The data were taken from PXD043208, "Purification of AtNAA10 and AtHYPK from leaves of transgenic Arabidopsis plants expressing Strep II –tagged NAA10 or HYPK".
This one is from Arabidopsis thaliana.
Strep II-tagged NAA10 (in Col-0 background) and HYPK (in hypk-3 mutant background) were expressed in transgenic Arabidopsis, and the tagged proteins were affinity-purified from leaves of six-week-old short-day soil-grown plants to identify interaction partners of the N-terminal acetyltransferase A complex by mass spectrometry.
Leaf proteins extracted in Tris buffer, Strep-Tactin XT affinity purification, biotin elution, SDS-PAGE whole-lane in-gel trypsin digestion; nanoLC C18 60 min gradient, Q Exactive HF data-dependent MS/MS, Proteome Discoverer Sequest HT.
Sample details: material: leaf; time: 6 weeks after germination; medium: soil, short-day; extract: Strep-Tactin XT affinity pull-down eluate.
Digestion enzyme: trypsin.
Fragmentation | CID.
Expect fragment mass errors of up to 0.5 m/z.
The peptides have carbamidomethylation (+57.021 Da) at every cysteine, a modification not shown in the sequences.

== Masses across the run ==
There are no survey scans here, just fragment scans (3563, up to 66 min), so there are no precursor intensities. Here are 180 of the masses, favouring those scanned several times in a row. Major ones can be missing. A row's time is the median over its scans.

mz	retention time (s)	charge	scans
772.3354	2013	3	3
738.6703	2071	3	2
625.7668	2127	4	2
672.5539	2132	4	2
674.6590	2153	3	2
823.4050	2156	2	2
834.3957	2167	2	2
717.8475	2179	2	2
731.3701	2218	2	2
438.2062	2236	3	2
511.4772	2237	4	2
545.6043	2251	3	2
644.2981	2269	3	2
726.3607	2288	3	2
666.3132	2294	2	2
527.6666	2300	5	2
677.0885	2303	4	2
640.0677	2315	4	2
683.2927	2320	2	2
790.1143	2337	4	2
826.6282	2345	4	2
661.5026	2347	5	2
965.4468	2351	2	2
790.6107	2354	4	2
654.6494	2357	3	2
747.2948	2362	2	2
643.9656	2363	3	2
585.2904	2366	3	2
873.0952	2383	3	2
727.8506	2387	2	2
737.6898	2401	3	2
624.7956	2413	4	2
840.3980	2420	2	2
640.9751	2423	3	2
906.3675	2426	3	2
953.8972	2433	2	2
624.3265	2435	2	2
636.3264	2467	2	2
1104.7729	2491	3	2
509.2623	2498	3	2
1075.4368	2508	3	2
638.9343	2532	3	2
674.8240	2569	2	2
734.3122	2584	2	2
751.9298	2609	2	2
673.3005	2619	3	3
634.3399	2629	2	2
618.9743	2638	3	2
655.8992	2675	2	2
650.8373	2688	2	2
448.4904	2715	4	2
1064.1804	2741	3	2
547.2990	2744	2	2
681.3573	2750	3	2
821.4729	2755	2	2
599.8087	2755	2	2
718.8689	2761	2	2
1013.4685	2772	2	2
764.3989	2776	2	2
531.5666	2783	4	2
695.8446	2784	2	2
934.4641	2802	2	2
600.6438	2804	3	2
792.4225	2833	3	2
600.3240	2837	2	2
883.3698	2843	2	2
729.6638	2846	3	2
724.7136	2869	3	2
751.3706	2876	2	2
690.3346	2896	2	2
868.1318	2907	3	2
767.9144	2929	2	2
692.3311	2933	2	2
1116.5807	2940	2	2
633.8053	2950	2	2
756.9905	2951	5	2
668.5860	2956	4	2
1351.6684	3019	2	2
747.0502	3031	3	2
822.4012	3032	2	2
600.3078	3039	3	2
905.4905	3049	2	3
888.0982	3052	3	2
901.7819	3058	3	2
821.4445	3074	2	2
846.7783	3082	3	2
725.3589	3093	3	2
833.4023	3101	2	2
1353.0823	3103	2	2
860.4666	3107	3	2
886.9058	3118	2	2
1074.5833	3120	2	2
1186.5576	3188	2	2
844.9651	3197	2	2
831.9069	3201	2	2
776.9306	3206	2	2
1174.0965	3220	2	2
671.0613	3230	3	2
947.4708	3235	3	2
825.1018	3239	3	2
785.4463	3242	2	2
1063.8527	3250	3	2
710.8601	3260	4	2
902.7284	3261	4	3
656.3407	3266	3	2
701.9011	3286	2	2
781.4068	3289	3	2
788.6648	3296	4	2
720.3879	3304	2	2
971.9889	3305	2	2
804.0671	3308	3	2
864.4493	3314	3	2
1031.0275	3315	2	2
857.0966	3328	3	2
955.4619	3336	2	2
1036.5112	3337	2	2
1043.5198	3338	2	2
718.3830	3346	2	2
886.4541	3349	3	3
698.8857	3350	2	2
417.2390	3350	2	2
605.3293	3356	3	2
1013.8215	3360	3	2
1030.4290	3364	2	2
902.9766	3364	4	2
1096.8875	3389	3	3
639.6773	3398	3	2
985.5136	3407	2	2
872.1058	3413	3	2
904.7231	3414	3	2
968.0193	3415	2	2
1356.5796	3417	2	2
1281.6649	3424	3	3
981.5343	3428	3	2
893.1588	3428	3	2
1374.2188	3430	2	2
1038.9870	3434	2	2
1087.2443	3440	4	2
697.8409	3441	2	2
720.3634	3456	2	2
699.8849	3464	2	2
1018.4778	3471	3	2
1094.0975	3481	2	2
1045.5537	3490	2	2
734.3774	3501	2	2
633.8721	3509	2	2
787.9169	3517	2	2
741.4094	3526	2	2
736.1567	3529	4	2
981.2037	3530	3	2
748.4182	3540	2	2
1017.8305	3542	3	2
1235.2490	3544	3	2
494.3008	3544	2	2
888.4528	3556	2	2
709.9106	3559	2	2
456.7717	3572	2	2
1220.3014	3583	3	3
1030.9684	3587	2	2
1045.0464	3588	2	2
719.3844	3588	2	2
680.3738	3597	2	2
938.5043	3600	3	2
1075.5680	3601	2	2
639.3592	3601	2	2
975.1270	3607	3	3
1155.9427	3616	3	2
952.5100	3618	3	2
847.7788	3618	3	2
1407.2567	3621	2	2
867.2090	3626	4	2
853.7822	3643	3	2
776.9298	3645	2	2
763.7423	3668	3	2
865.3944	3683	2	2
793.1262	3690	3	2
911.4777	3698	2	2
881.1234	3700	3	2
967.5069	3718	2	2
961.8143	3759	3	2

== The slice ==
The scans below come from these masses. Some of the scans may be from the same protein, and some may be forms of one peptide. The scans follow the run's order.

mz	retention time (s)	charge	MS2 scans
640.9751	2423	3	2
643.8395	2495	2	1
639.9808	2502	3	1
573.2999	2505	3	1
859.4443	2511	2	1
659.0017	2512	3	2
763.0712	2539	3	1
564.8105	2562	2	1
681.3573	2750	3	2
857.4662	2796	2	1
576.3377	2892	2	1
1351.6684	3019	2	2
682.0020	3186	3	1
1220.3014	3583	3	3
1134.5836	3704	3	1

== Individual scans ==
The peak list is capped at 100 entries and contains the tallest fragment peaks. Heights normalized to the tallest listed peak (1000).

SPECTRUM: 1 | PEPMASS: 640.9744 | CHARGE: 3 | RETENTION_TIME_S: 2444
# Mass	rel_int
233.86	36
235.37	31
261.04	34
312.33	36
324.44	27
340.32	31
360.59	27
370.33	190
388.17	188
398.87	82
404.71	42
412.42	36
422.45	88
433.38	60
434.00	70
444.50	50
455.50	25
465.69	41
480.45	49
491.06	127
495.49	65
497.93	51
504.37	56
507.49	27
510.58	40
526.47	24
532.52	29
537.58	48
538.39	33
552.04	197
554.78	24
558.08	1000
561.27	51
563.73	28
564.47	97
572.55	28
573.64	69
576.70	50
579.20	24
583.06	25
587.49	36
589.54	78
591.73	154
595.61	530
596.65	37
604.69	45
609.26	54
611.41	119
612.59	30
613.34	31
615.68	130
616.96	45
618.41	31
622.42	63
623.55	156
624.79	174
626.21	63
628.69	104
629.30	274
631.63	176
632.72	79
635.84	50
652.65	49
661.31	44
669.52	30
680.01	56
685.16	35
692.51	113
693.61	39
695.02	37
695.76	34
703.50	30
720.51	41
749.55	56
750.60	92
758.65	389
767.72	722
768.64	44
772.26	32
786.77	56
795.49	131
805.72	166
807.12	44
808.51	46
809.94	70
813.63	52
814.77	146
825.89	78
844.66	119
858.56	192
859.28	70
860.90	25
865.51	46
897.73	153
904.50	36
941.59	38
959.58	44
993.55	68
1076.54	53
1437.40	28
Fragment ions:
422.45,y3
865.51,y8
433.38,y8^2
491.06,y9^2
554.78,y10^2
661.31,y12^2
767.72,y14^2
558.08,y15^3
388.17,b3
941.59,b8
564.47,b10^2
628.69,b12^2
750.60,b14^2
814.77,b15^2
758.65,y14-H2O^2
795.49,b7-H2O
370.33,y10^3 or b3-H2O
805.72,b15-H2O^2 or b15-NH3^2
Putative peptide: SYHPDVNKDAGAEDKFK (prob. 95%)

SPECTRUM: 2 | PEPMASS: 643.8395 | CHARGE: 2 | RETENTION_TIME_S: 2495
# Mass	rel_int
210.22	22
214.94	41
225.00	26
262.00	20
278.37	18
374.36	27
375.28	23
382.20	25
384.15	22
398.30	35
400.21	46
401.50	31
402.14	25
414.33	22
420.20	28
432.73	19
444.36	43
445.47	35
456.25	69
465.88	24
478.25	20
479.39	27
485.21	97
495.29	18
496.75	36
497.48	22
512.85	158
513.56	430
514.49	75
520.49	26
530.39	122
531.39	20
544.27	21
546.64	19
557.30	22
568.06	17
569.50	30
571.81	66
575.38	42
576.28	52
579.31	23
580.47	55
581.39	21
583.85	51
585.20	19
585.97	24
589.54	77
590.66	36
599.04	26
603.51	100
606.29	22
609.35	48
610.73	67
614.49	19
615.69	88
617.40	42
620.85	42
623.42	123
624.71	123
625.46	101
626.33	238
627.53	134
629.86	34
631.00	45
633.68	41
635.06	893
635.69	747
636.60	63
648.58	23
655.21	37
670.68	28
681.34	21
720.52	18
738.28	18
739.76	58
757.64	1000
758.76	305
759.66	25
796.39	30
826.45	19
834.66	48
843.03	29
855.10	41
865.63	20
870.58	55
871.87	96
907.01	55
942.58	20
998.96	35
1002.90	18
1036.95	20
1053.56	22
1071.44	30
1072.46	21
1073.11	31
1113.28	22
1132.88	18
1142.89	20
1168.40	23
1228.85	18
Fragment ions:
445.47,y4
589.54,y6
757.64,y8
870.58,y9
530.39,b5
627.53,b6
635.06,prec-H2O^2
531.39,b5 isotope
590.66,y6 isotope
758.76,y8 isotope
Putative peptide: QSSNLPAGSGQLK (prob. 95%)

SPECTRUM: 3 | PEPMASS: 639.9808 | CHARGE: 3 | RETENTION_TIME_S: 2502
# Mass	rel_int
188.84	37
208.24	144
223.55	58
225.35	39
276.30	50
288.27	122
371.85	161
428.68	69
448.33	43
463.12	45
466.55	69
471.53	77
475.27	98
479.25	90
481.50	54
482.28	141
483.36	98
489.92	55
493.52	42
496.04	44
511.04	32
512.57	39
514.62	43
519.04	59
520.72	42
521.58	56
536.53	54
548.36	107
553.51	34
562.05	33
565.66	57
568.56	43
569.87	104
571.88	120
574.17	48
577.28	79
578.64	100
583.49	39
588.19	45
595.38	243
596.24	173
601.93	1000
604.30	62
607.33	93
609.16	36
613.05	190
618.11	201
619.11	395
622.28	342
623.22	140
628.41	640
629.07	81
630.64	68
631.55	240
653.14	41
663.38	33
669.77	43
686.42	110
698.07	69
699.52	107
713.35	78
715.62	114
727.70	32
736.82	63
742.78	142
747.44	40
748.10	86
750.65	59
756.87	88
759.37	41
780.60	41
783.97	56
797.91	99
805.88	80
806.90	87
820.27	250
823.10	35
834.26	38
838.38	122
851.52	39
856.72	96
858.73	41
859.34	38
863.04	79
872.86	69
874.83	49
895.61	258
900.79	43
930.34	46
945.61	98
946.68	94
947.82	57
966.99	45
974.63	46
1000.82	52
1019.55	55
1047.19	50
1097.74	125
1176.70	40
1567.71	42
Fragment ions:
371.85,y6^2
578.64,y10^2
622.28,y11^2
858.73,y15^2
601.93,y16^3
548.36,b5
482.28,b9^2
1176.70,b11
613.05,y11-H2O^2
838.38,y7-H2O or b15^2
Putative peptide: DSDETKSTVVNTHLM[+15.9949]PK (prob. 90%)

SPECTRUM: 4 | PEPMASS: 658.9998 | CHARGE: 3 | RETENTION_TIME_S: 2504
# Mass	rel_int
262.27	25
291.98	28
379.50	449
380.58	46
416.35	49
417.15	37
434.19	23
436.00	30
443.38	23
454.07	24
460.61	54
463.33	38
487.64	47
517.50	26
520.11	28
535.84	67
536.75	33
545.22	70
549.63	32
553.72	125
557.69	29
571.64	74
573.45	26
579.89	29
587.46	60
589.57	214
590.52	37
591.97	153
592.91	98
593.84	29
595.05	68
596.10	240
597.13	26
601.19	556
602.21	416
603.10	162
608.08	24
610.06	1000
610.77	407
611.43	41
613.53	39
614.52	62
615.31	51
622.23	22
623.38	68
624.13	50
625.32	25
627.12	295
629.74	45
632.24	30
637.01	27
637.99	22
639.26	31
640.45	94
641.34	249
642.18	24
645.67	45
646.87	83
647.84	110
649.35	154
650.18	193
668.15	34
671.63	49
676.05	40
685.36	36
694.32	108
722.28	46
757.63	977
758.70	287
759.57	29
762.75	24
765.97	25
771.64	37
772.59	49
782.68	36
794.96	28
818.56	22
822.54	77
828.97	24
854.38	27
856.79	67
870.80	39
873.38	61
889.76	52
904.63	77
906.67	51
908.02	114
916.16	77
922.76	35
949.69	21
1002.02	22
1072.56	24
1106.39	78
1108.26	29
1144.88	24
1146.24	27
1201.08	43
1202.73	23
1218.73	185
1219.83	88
Compared with scan 2, this peptide measures about 688.31 Da heavier. The peaks in common include that scan's y6, y8 and y9. Moved by the same mass: that scan's b5 to 1218.73 (b12 here).
Fragment ions:
589.57,y6
757.63,y8
379.50,y8^2
870.80,y9
434.19,b5
904.63,b9
553.72,b11^2
1218.73,b12
610.06,b12^2
694.32,b14^2
601.19,b12-H2O^2
649.35,b13-H2O^2
590.52,y6 isotope
758.70,y8 isotope
1219.83,b12 isotope
Putative peptide: SGSSDVRQSSNLPAGSGQLK (prob. 99%)

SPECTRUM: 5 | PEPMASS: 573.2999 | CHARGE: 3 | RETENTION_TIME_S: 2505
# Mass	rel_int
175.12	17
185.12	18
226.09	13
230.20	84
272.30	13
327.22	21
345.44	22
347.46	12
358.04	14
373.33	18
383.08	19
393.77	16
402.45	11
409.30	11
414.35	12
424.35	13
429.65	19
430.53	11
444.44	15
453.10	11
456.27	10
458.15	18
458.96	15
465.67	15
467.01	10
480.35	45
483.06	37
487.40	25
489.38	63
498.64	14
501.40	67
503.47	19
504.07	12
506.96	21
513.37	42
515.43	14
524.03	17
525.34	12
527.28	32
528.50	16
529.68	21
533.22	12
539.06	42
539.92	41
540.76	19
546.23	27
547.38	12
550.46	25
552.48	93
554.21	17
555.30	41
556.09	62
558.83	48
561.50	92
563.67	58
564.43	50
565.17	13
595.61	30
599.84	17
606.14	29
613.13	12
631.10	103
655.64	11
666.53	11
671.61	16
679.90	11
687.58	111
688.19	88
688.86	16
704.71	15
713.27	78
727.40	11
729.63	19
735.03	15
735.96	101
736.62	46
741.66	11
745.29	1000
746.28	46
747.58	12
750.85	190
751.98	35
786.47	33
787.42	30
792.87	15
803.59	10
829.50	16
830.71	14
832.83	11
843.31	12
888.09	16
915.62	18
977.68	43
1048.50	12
Fragment ions:
489.38,y9^2
539.06,y10^2
595.61,y11^2
631.10,y12^2
687.58,y13^2
745.29,y14^2
230.20,b2
735.96,y14-H2O^2
327.22,b3-H2O
561.50,b11-H2O^2
Putative peptide: TKDIALVSSHSAVM[+15.9949]DK (prob. 99%)

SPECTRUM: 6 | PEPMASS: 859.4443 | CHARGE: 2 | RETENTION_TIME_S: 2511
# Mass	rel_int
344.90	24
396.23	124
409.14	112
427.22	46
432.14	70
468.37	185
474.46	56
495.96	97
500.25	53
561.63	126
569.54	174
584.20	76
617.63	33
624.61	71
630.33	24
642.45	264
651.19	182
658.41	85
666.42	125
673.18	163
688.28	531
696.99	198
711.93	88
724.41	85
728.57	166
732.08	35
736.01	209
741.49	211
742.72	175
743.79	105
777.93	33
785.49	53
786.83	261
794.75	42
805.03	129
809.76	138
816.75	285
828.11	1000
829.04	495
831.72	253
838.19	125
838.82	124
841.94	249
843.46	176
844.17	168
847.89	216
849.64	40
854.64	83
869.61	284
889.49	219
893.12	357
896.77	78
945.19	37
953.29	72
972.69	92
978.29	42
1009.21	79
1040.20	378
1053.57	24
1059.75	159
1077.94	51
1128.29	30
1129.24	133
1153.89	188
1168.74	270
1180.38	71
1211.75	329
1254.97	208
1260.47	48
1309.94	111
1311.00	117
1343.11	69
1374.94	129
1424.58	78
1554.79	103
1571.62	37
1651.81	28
Fragment ions:
409.14,y3
666.42,y6
1260.47,y12
642.45,b6
741.49,b7
1309.94,b13
1571.62,b15
785.49,y7-H2O
724.41,b7-NH3
1554.79,b15-NH3
Putative peptide: TKDIALVSSHSAVM[+15.9949]DK (prob. 90%)

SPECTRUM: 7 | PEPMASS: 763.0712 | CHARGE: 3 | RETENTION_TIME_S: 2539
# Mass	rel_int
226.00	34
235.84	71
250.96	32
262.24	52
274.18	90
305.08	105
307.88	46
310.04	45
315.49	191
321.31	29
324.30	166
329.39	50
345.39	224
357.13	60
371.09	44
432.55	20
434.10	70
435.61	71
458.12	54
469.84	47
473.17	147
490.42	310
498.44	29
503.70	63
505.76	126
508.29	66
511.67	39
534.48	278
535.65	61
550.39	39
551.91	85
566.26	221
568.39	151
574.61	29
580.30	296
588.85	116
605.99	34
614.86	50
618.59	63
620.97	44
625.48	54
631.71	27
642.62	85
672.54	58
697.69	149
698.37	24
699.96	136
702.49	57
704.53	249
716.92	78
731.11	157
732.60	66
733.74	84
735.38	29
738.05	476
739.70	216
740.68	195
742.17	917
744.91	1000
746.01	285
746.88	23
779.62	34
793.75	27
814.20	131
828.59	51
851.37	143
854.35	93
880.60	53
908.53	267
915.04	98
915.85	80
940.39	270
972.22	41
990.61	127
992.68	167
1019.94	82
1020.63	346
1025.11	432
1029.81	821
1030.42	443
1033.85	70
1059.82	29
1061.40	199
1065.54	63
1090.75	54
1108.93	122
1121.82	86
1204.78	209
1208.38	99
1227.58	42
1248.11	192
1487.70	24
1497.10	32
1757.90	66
Fragment ions:
618.59,y12^2
972.22,y19^2
1029.81,y20^2
345.39,b3
828.59,b8
605.99,b12^2
698.37,y7-H2O
1020.63,y20-H2O^2
625.48,b6-NH3
566.26,y11-NH3^2 or y11-H2O^2
642.62,b6 or y19-H2O^3
Putative peptide: TKDIALVSSHSAVM[+15.9949]DKSTVGPK (prob. 90%)

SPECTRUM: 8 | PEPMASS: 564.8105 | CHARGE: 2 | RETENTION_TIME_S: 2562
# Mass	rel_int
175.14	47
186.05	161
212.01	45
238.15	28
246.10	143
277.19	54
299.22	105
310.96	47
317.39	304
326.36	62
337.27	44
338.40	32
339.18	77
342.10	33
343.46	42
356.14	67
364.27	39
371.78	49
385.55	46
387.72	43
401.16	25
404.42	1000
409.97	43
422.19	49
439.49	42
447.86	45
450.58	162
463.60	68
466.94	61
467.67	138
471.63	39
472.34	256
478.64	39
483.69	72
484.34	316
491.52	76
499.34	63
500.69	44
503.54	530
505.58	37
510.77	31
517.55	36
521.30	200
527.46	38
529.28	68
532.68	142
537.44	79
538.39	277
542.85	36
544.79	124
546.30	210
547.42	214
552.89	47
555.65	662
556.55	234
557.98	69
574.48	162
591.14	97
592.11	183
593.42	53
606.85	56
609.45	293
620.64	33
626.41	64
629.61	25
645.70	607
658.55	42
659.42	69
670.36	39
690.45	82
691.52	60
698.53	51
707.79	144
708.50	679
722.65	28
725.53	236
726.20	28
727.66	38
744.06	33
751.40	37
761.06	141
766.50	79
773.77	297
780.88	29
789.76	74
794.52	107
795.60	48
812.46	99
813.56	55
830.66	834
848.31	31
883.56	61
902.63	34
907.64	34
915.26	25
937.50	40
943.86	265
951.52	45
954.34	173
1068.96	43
Fragment ions:
246.10,y2
317.39,y3
404.42,y4
503.54,y5
574.48,y6
645.70,y7
773.77,y8
830.66,y9
943.86,y10
472.34,y10^2
186.05,b2
299.22,b3
484.34,b5
626.41,b7
725.53,b8
812.46,b9
883.56,b10
537.44,b6-H2O
538.39,b6-NH3
609.45,b7-NH3
708.50,b8-NH3
794.52,b9-H2O
Putative peptide: ANLGQAAVSAAR (prob. 99%)

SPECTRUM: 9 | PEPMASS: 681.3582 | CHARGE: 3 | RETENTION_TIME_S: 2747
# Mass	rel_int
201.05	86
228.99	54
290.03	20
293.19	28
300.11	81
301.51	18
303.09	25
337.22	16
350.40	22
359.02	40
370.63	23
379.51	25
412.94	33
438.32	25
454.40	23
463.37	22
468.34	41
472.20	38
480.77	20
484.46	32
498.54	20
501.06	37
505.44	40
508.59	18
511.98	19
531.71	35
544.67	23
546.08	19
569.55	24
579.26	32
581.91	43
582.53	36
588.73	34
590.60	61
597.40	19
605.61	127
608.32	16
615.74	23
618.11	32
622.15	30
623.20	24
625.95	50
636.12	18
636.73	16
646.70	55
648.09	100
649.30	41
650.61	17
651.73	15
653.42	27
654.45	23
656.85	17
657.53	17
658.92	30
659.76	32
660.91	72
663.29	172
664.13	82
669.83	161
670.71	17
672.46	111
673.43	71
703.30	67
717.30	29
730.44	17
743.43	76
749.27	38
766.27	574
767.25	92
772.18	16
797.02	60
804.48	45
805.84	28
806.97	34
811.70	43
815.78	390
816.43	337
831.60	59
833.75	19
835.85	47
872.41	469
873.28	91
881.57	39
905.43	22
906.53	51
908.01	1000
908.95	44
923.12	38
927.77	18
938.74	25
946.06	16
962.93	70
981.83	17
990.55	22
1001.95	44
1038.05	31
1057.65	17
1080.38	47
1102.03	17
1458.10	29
Fragment ions:
831.60,y8
766.27,y15^2
815.78,y16^2
872.41,y17^2
605.61,y18^3
300.11,b3
669.83,y13-H2O^2
201.05,a2 or y4^2
Putative peptide: DIALVSSHSAVMDKSTVGPK (prob. 99%)

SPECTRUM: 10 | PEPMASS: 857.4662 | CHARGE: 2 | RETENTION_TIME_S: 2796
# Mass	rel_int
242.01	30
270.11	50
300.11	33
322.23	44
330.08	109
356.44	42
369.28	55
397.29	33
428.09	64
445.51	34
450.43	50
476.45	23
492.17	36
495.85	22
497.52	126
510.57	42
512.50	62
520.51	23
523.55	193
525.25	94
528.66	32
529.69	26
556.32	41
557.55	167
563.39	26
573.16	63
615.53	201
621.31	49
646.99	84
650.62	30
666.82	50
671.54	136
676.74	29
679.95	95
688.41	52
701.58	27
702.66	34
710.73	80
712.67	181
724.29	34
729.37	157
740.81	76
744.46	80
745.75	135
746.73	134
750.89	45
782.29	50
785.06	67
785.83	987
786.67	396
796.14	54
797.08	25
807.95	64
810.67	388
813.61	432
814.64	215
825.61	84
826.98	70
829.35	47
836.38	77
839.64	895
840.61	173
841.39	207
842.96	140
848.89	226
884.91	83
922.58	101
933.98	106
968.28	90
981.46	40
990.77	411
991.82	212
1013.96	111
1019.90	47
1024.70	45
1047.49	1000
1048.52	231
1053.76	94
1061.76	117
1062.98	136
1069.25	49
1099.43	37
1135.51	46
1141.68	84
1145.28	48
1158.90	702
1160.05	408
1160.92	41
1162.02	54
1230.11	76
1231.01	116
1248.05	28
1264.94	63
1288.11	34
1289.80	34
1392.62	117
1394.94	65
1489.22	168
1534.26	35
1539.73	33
Fragment ions:
322.23,y2
450.43,y3
990.77,y8
1061.76,y9
1158.90,y10
615.53,y11^2
679.95,y12^2
356.44,b3
1264.94,b12
848.89,prec-H2O^2
991.82,y8 isotope
1160.05,y10 isotope
Putative peptide: IIEEAPAPNISEKFR (prob. 99%)

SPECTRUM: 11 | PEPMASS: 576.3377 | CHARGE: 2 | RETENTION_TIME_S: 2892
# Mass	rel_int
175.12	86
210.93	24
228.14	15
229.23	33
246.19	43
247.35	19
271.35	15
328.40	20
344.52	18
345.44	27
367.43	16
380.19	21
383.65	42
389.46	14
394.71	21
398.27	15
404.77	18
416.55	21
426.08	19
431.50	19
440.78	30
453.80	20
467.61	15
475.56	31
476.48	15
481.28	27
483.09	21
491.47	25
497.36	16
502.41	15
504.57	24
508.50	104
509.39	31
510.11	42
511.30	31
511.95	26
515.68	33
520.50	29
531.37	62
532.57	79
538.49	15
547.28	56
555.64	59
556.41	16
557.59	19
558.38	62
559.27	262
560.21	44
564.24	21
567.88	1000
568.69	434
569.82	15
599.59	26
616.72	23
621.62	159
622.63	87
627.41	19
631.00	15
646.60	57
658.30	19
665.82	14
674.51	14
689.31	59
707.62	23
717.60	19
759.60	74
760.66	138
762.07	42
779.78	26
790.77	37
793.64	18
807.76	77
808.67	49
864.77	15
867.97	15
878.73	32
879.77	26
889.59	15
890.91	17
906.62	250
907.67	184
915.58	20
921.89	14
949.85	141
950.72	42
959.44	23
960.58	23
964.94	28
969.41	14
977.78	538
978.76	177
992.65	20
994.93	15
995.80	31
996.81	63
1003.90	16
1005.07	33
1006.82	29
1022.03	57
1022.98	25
Fragment ions:
175.12,y1
246.19,y2
345.44,y3
508.50,y4
621.62,y5
531.37,b5
807.76,b7
906.62,b8
977.78,b9
760.66,y6-NH3
949.85,a9
509.39,y4 isotope
808.67,b7 isotope
907.67,b8 isotope
978.76,b9 isotope
Putative peptide: LGGFRLYVAR (prob. 99%)

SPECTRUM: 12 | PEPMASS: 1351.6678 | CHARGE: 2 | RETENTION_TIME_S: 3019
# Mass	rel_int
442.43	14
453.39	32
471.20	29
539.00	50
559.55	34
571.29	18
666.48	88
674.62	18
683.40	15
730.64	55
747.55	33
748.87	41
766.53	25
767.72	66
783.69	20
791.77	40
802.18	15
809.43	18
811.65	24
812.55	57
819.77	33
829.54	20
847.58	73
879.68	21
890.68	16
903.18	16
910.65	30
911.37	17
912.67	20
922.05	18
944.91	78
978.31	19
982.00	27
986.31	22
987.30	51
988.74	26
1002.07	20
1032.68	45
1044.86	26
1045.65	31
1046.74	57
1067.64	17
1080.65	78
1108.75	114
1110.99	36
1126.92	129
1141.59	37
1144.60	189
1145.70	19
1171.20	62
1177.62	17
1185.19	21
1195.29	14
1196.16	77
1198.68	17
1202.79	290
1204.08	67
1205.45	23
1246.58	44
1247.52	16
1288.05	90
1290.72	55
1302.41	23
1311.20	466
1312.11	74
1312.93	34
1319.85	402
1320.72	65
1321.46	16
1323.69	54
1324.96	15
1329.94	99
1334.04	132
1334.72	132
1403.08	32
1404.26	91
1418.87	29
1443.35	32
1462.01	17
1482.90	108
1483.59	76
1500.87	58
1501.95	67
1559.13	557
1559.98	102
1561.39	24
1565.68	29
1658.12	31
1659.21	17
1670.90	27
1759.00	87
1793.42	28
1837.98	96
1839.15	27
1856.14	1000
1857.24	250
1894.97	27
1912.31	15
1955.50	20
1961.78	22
Fragment ions:
1032.68,y9
1202.79,y11
1559.13,y15
1658.12,y16
1759.00,y17
1856.14,y18
847.58,b8
1045.65,b10
1144.60,b11
1500.87,b15
1670.90,b17
1837.98,y18-H2O
730.64,b7-H2O
1126.92,b11-H2O
1482.90,b15-H2O
1894.97,b19-NH3
1501.95,b15 isotope
1559.98,y15 isotope
1659.21,y16 isotope
1857.24,y18 isotope
Putative peptide: ETM[+15.9949]KNAGVPTVPGSDGLLQSTEEAVR (prob. 90%)

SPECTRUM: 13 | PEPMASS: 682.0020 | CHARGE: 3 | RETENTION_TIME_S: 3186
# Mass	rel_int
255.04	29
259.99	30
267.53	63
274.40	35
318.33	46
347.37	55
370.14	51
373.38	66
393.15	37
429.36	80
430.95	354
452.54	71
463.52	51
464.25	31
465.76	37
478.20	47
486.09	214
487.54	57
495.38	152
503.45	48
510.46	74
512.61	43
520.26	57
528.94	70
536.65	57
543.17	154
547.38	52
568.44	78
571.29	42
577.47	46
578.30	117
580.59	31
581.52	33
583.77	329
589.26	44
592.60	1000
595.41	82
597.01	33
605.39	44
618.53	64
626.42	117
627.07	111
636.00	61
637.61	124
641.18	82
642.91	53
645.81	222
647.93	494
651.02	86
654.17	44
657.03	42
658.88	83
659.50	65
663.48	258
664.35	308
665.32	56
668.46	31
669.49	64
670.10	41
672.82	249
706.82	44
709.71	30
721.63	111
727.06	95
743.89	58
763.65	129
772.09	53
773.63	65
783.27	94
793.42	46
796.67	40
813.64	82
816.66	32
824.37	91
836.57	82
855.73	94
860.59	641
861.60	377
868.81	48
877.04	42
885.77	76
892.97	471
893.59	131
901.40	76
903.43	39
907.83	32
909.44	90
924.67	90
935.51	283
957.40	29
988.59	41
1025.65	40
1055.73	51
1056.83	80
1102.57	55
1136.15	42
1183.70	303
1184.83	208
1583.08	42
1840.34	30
Fragment ions:
274.40,y2
373.38,y3
763.65,y7
860.59,y8
430.95,y8^2
495.38,y9^2
626.42,y11^2
892.97,y16^2
581.52,b5
1055.73,b9
592.60,b10^2
670.10,b12^2
836.57,b15^2
935.51,b17^2
503.45,y4-NH3
861.60,y8 isotope
Putative peptide: VCPSHVLDFQ[+0.9840]PGDAFVVR (prob. 65%); something unlisted (prob. 35%)

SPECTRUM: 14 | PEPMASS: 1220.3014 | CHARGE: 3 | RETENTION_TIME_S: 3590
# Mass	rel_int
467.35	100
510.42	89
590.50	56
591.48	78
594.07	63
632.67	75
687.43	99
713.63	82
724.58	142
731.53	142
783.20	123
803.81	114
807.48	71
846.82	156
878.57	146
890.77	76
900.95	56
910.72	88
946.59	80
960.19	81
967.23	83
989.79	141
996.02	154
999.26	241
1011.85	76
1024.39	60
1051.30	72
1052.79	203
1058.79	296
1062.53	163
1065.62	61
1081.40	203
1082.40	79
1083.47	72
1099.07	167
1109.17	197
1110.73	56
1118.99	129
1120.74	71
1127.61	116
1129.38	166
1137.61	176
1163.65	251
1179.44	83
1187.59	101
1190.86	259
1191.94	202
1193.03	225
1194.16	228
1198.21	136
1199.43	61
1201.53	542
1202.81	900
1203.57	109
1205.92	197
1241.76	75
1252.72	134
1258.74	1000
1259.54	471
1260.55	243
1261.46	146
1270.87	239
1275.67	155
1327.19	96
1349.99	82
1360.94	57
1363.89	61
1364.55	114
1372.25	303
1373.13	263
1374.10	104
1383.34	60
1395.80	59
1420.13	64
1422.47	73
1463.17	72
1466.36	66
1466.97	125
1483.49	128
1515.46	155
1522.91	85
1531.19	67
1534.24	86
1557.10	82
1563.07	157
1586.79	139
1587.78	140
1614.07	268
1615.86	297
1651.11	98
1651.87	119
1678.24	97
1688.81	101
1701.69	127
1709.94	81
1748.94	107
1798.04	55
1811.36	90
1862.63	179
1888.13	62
Fragment ions:
731.53,y7
467.35,y9^2
1062.53,y10
1258.74,y12
807.48,y16^2
1058.79,y29^3
1701.69,y31^2
967.23,b16^2
1201.53,b21^2
1363.89,b24^2
1651.11,b30^2
Putative peptide: EKDIVKEGQVLCYIEQLGGQIPVESDVSGEIVK (prob. 90%)

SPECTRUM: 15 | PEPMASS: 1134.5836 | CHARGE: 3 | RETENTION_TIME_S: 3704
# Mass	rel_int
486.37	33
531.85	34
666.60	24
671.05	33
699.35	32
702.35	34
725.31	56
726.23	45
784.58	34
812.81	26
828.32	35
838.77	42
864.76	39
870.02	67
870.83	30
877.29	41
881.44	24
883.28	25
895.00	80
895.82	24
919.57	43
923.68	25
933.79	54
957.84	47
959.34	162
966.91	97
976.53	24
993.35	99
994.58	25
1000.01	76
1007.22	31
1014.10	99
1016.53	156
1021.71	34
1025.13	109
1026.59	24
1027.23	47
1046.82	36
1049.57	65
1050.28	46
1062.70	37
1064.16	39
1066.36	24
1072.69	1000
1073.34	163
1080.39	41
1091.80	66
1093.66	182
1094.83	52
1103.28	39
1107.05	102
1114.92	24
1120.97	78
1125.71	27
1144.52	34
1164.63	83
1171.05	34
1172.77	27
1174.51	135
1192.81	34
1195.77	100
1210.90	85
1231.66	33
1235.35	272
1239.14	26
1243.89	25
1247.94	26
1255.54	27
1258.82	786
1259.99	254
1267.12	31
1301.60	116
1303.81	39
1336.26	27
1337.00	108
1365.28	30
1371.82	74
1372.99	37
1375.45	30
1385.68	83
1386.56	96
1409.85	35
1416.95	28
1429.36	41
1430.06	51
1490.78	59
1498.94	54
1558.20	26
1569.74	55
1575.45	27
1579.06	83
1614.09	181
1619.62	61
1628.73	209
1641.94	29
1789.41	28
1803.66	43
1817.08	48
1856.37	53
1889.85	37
Compared with scan 14, the neutral mass is about 257.15 Da lighter. The peaks in common include scan 14's y12. Moved by the same mass, divided by the ion's charge: that scan's b21^2 to 1072.69 (b19^2 here), b24^2 to 1235.35 (b22^2 here).
Fragment ions:
1258.82,y12
1210.90,y22^2
1267.12,y23^2
895.00,b15^2
923.68,b16^2
1072.69,b19^2
1235.35,b22^2
1336.26,b24^2
1385.68,b25^2
1429.36,b26^2
1579.06,b29^2
1628.73,b30^2
1259.99,y12 isotope
Putative peptide: DIVKEGQVLCYIEQLGGQIPVESDVSGEIVK (prob. 99%)

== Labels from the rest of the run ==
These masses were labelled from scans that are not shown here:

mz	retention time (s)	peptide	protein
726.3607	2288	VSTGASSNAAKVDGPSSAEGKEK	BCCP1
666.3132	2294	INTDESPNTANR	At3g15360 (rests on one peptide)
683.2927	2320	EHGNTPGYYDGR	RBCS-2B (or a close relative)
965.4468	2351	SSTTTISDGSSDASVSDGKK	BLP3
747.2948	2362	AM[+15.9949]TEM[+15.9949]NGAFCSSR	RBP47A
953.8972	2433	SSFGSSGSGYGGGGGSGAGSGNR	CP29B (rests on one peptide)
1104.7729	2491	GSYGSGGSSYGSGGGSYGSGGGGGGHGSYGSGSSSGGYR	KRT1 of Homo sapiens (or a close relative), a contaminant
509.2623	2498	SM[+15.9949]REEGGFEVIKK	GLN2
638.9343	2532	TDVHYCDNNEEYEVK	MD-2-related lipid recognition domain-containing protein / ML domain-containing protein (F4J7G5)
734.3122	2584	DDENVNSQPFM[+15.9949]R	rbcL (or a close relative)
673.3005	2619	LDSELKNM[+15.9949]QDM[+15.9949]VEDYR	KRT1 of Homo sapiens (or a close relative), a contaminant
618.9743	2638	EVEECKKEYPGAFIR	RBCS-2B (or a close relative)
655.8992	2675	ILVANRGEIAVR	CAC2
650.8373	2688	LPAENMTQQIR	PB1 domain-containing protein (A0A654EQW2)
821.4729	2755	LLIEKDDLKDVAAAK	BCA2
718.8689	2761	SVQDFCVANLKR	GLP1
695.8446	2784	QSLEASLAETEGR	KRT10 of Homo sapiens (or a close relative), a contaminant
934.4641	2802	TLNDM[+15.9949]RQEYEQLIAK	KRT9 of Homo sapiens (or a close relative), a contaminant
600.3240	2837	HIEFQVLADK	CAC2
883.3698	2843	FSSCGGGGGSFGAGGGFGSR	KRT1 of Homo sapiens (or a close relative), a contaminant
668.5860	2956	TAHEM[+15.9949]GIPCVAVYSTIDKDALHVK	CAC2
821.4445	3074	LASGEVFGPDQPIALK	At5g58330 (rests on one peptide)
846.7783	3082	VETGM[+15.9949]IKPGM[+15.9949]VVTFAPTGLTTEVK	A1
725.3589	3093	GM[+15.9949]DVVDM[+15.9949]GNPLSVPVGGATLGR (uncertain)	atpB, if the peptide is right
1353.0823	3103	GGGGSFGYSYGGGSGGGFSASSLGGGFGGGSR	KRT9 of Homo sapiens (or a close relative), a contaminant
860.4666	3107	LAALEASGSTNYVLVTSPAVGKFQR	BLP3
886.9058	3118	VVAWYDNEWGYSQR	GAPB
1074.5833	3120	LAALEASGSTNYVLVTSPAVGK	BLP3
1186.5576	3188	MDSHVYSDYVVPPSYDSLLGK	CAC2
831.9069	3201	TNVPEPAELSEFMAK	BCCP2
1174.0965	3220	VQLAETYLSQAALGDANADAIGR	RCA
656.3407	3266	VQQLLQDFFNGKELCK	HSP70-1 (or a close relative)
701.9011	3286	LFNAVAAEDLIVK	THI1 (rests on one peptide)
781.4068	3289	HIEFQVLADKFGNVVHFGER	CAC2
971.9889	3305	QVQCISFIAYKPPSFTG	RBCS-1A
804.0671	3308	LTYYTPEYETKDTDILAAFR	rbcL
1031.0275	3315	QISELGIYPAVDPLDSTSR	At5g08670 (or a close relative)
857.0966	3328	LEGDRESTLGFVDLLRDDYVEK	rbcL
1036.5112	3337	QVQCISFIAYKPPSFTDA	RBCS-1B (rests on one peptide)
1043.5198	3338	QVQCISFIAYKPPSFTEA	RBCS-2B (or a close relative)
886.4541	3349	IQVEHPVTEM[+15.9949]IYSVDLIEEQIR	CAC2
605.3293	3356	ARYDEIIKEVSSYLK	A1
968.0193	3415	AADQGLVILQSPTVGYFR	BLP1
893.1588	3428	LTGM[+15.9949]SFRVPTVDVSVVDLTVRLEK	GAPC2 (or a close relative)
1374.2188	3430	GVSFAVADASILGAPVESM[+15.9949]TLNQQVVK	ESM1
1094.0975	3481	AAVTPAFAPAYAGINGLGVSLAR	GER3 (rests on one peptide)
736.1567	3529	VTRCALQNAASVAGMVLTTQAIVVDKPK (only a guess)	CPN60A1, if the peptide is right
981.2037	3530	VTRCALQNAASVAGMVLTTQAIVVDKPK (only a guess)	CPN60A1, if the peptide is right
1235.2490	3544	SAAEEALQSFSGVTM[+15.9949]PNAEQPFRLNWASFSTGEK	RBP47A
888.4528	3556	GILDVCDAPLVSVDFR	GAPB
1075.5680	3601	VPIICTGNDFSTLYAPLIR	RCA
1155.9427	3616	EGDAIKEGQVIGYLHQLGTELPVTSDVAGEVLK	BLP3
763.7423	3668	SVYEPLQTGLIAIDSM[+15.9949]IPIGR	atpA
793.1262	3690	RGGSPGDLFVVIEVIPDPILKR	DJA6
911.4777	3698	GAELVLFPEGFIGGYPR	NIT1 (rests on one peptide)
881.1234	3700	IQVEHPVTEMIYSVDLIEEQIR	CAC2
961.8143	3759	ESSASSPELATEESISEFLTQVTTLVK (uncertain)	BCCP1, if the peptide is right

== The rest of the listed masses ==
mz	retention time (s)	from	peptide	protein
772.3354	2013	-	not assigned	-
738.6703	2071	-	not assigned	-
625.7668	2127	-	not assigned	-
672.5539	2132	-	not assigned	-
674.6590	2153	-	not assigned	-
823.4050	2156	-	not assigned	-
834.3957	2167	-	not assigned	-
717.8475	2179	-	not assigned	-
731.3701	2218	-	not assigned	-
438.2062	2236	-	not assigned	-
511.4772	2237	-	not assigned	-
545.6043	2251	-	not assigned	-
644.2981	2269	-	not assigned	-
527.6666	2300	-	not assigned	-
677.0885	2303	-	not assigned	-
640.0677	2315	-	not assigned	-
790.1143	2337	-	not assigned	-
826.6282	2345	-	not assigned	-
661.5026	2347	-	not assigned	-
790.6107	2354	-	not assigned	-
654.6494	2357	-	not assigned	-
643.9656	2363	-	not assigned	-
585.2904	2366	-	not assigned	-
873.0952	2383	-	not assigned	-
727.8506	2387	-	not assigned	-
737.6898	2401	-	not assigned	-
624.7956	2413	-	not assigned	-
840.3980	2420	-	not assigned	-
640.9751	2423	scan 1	SYHPDVNKDAGAEDKFK	Uncharacterized protein (A0A5S9Y0X2)
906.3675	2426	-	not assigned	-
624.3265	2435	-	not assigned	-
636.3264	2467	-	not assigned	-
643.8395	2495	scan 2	QSSNLPAGSGQLK	Flocculation protein (DUF1296) (Q0WUY5)
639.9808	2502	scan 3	DSDETKSTVVNTHLM[+15.9949]PK	BLP1
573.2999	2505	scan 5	TKDIALVSSHSAVM[+15.9949]DK	Flocculation protein (DUF1296) (Q0WUY5)
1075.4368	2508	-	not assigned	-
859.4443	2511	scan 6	TKDIALVSSHSAVM[+15.9949]DK	Flocculation protein (DUF1296) (Q0WUY5)
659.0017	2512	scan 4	SGSSDVRQSSNLPAGSGQLK	Flocculation protein (DUF1296) (Q0WUY5)
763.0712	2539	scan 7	TKDIALVSSHSAVM[+15.9949]DKSTVGPK	Flocculation protein (DUF1296) (Q0WUY5)
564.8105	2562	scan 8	ANLGQAAVSAAR	MCCA
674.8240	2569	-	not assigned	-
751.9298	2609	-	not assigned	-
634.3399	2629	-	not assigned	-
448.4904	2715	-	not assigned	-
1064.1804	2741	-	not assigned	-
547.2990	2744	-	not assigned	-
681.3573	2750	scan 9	DIALVSSHSAVMDKSTVGPK	Flocculation protein (DUF1296) (Q0WUY5)
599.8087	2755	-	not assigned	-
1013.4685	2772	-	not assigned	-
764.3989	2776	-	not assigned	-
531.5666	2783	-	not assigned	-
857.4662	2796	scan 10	IIEEAPAPNISEKFR	MCCA
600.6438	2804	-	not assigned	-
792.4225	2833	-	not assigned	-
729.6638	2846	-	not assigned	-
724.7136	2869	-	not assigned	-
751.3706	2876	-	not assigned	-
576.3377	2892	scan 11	LGGFRLYVAR	BLP1
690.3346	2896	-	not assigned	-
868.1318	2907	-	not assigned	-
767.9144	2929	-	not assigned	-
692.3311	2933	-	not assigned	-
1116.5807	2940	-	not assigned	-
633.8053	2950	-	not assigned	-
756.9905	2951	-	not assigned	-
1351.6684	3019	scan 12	ETM[+15.9949]KNAGVPTVPGSDGLLQSTEEAVR	CAC2
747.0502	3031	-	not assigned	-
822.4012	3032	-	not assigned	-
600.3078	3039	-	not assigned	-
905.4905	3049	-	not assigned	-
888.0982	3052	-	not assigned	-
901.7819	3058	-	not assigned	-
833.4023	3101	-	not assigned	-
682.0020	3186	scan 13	VCPSHVLDFQ[+0.9840]PGDAFVVR (uncertain)	BCA1, if the peptide is right
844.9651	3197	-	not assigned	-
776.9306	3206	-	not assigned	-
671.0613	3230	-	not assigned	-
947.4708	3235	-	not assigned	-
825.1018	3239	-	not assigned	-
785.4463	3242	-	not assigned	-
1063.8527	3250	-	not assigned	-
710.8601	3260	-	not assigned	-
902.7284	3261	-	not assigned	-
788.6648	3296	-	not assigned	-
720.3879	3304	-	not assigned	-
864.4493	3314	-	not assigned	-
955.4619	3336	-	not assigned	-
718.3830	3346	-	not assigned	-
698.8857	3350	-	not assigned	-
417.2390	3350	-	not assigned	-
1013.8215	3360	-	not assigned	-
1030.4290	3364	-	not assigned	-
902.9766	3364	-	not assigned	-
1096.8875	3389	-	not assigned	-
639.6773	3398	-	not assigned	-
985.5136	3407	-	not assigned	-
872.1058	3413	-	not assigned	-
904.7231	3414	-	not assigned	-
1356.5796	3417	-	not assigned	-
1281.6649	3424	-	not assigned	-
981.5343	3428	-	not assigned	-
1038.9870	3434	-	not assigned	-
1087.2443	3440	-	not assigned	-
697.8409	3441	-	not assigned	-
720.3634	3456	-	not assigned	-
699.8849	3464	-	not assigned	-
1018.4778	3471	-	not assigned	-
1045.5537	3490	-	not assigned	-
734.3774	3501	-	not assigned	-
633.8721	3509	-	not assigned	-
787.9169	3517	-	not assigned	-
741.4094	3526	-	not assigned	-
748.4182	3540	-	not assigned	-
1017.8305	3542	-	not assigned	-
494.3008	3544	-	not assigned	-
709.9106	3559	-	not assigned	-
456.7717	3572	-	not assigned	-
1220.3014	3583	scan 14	EKDIVKEGQVLCYIEQLGGQIPVESDVSGEIVK	BLP1
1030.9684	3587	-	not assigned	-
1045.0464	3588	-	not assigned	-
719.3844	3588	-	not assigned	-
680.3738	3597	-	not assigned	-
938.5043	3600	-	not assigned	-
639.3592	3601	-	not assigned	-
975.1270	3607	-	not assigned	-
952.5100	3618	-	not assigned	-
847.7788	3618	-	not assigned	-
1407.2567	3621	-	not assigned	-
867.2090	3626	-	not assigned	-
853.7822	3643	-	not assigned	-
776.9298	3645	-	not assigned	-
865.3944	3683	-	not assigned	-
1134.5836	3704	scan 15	DIVKEGQVLCYIEQLGGQIPVESDVSGEIVK	BLP1
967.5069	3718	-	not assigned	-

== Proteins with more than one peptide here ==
- Scans 2, 4, 5, 6, 7 and 9: 5 peptides of Flocculation protein (DUF1296) (At3g07660, Q0WUY5). These scans cover residues 136-177 of its 841 residues.
- Scans 3, 11, 14 and 15: 4 peptides of Is a member of the PF|00364 Biotin-requiring enzymes family (BLP1, Q8VZ68). These scans cover residues 74-90, 114-123 and 213-245 of its 274 residues.
- Scans 8 and 10: 2 peptides of Methylcrotonoyl-CoA carboxylase subunit alpha, mitochondrial (MCCA, Q42523). These scans cover residues 274-300 of its 734 residues.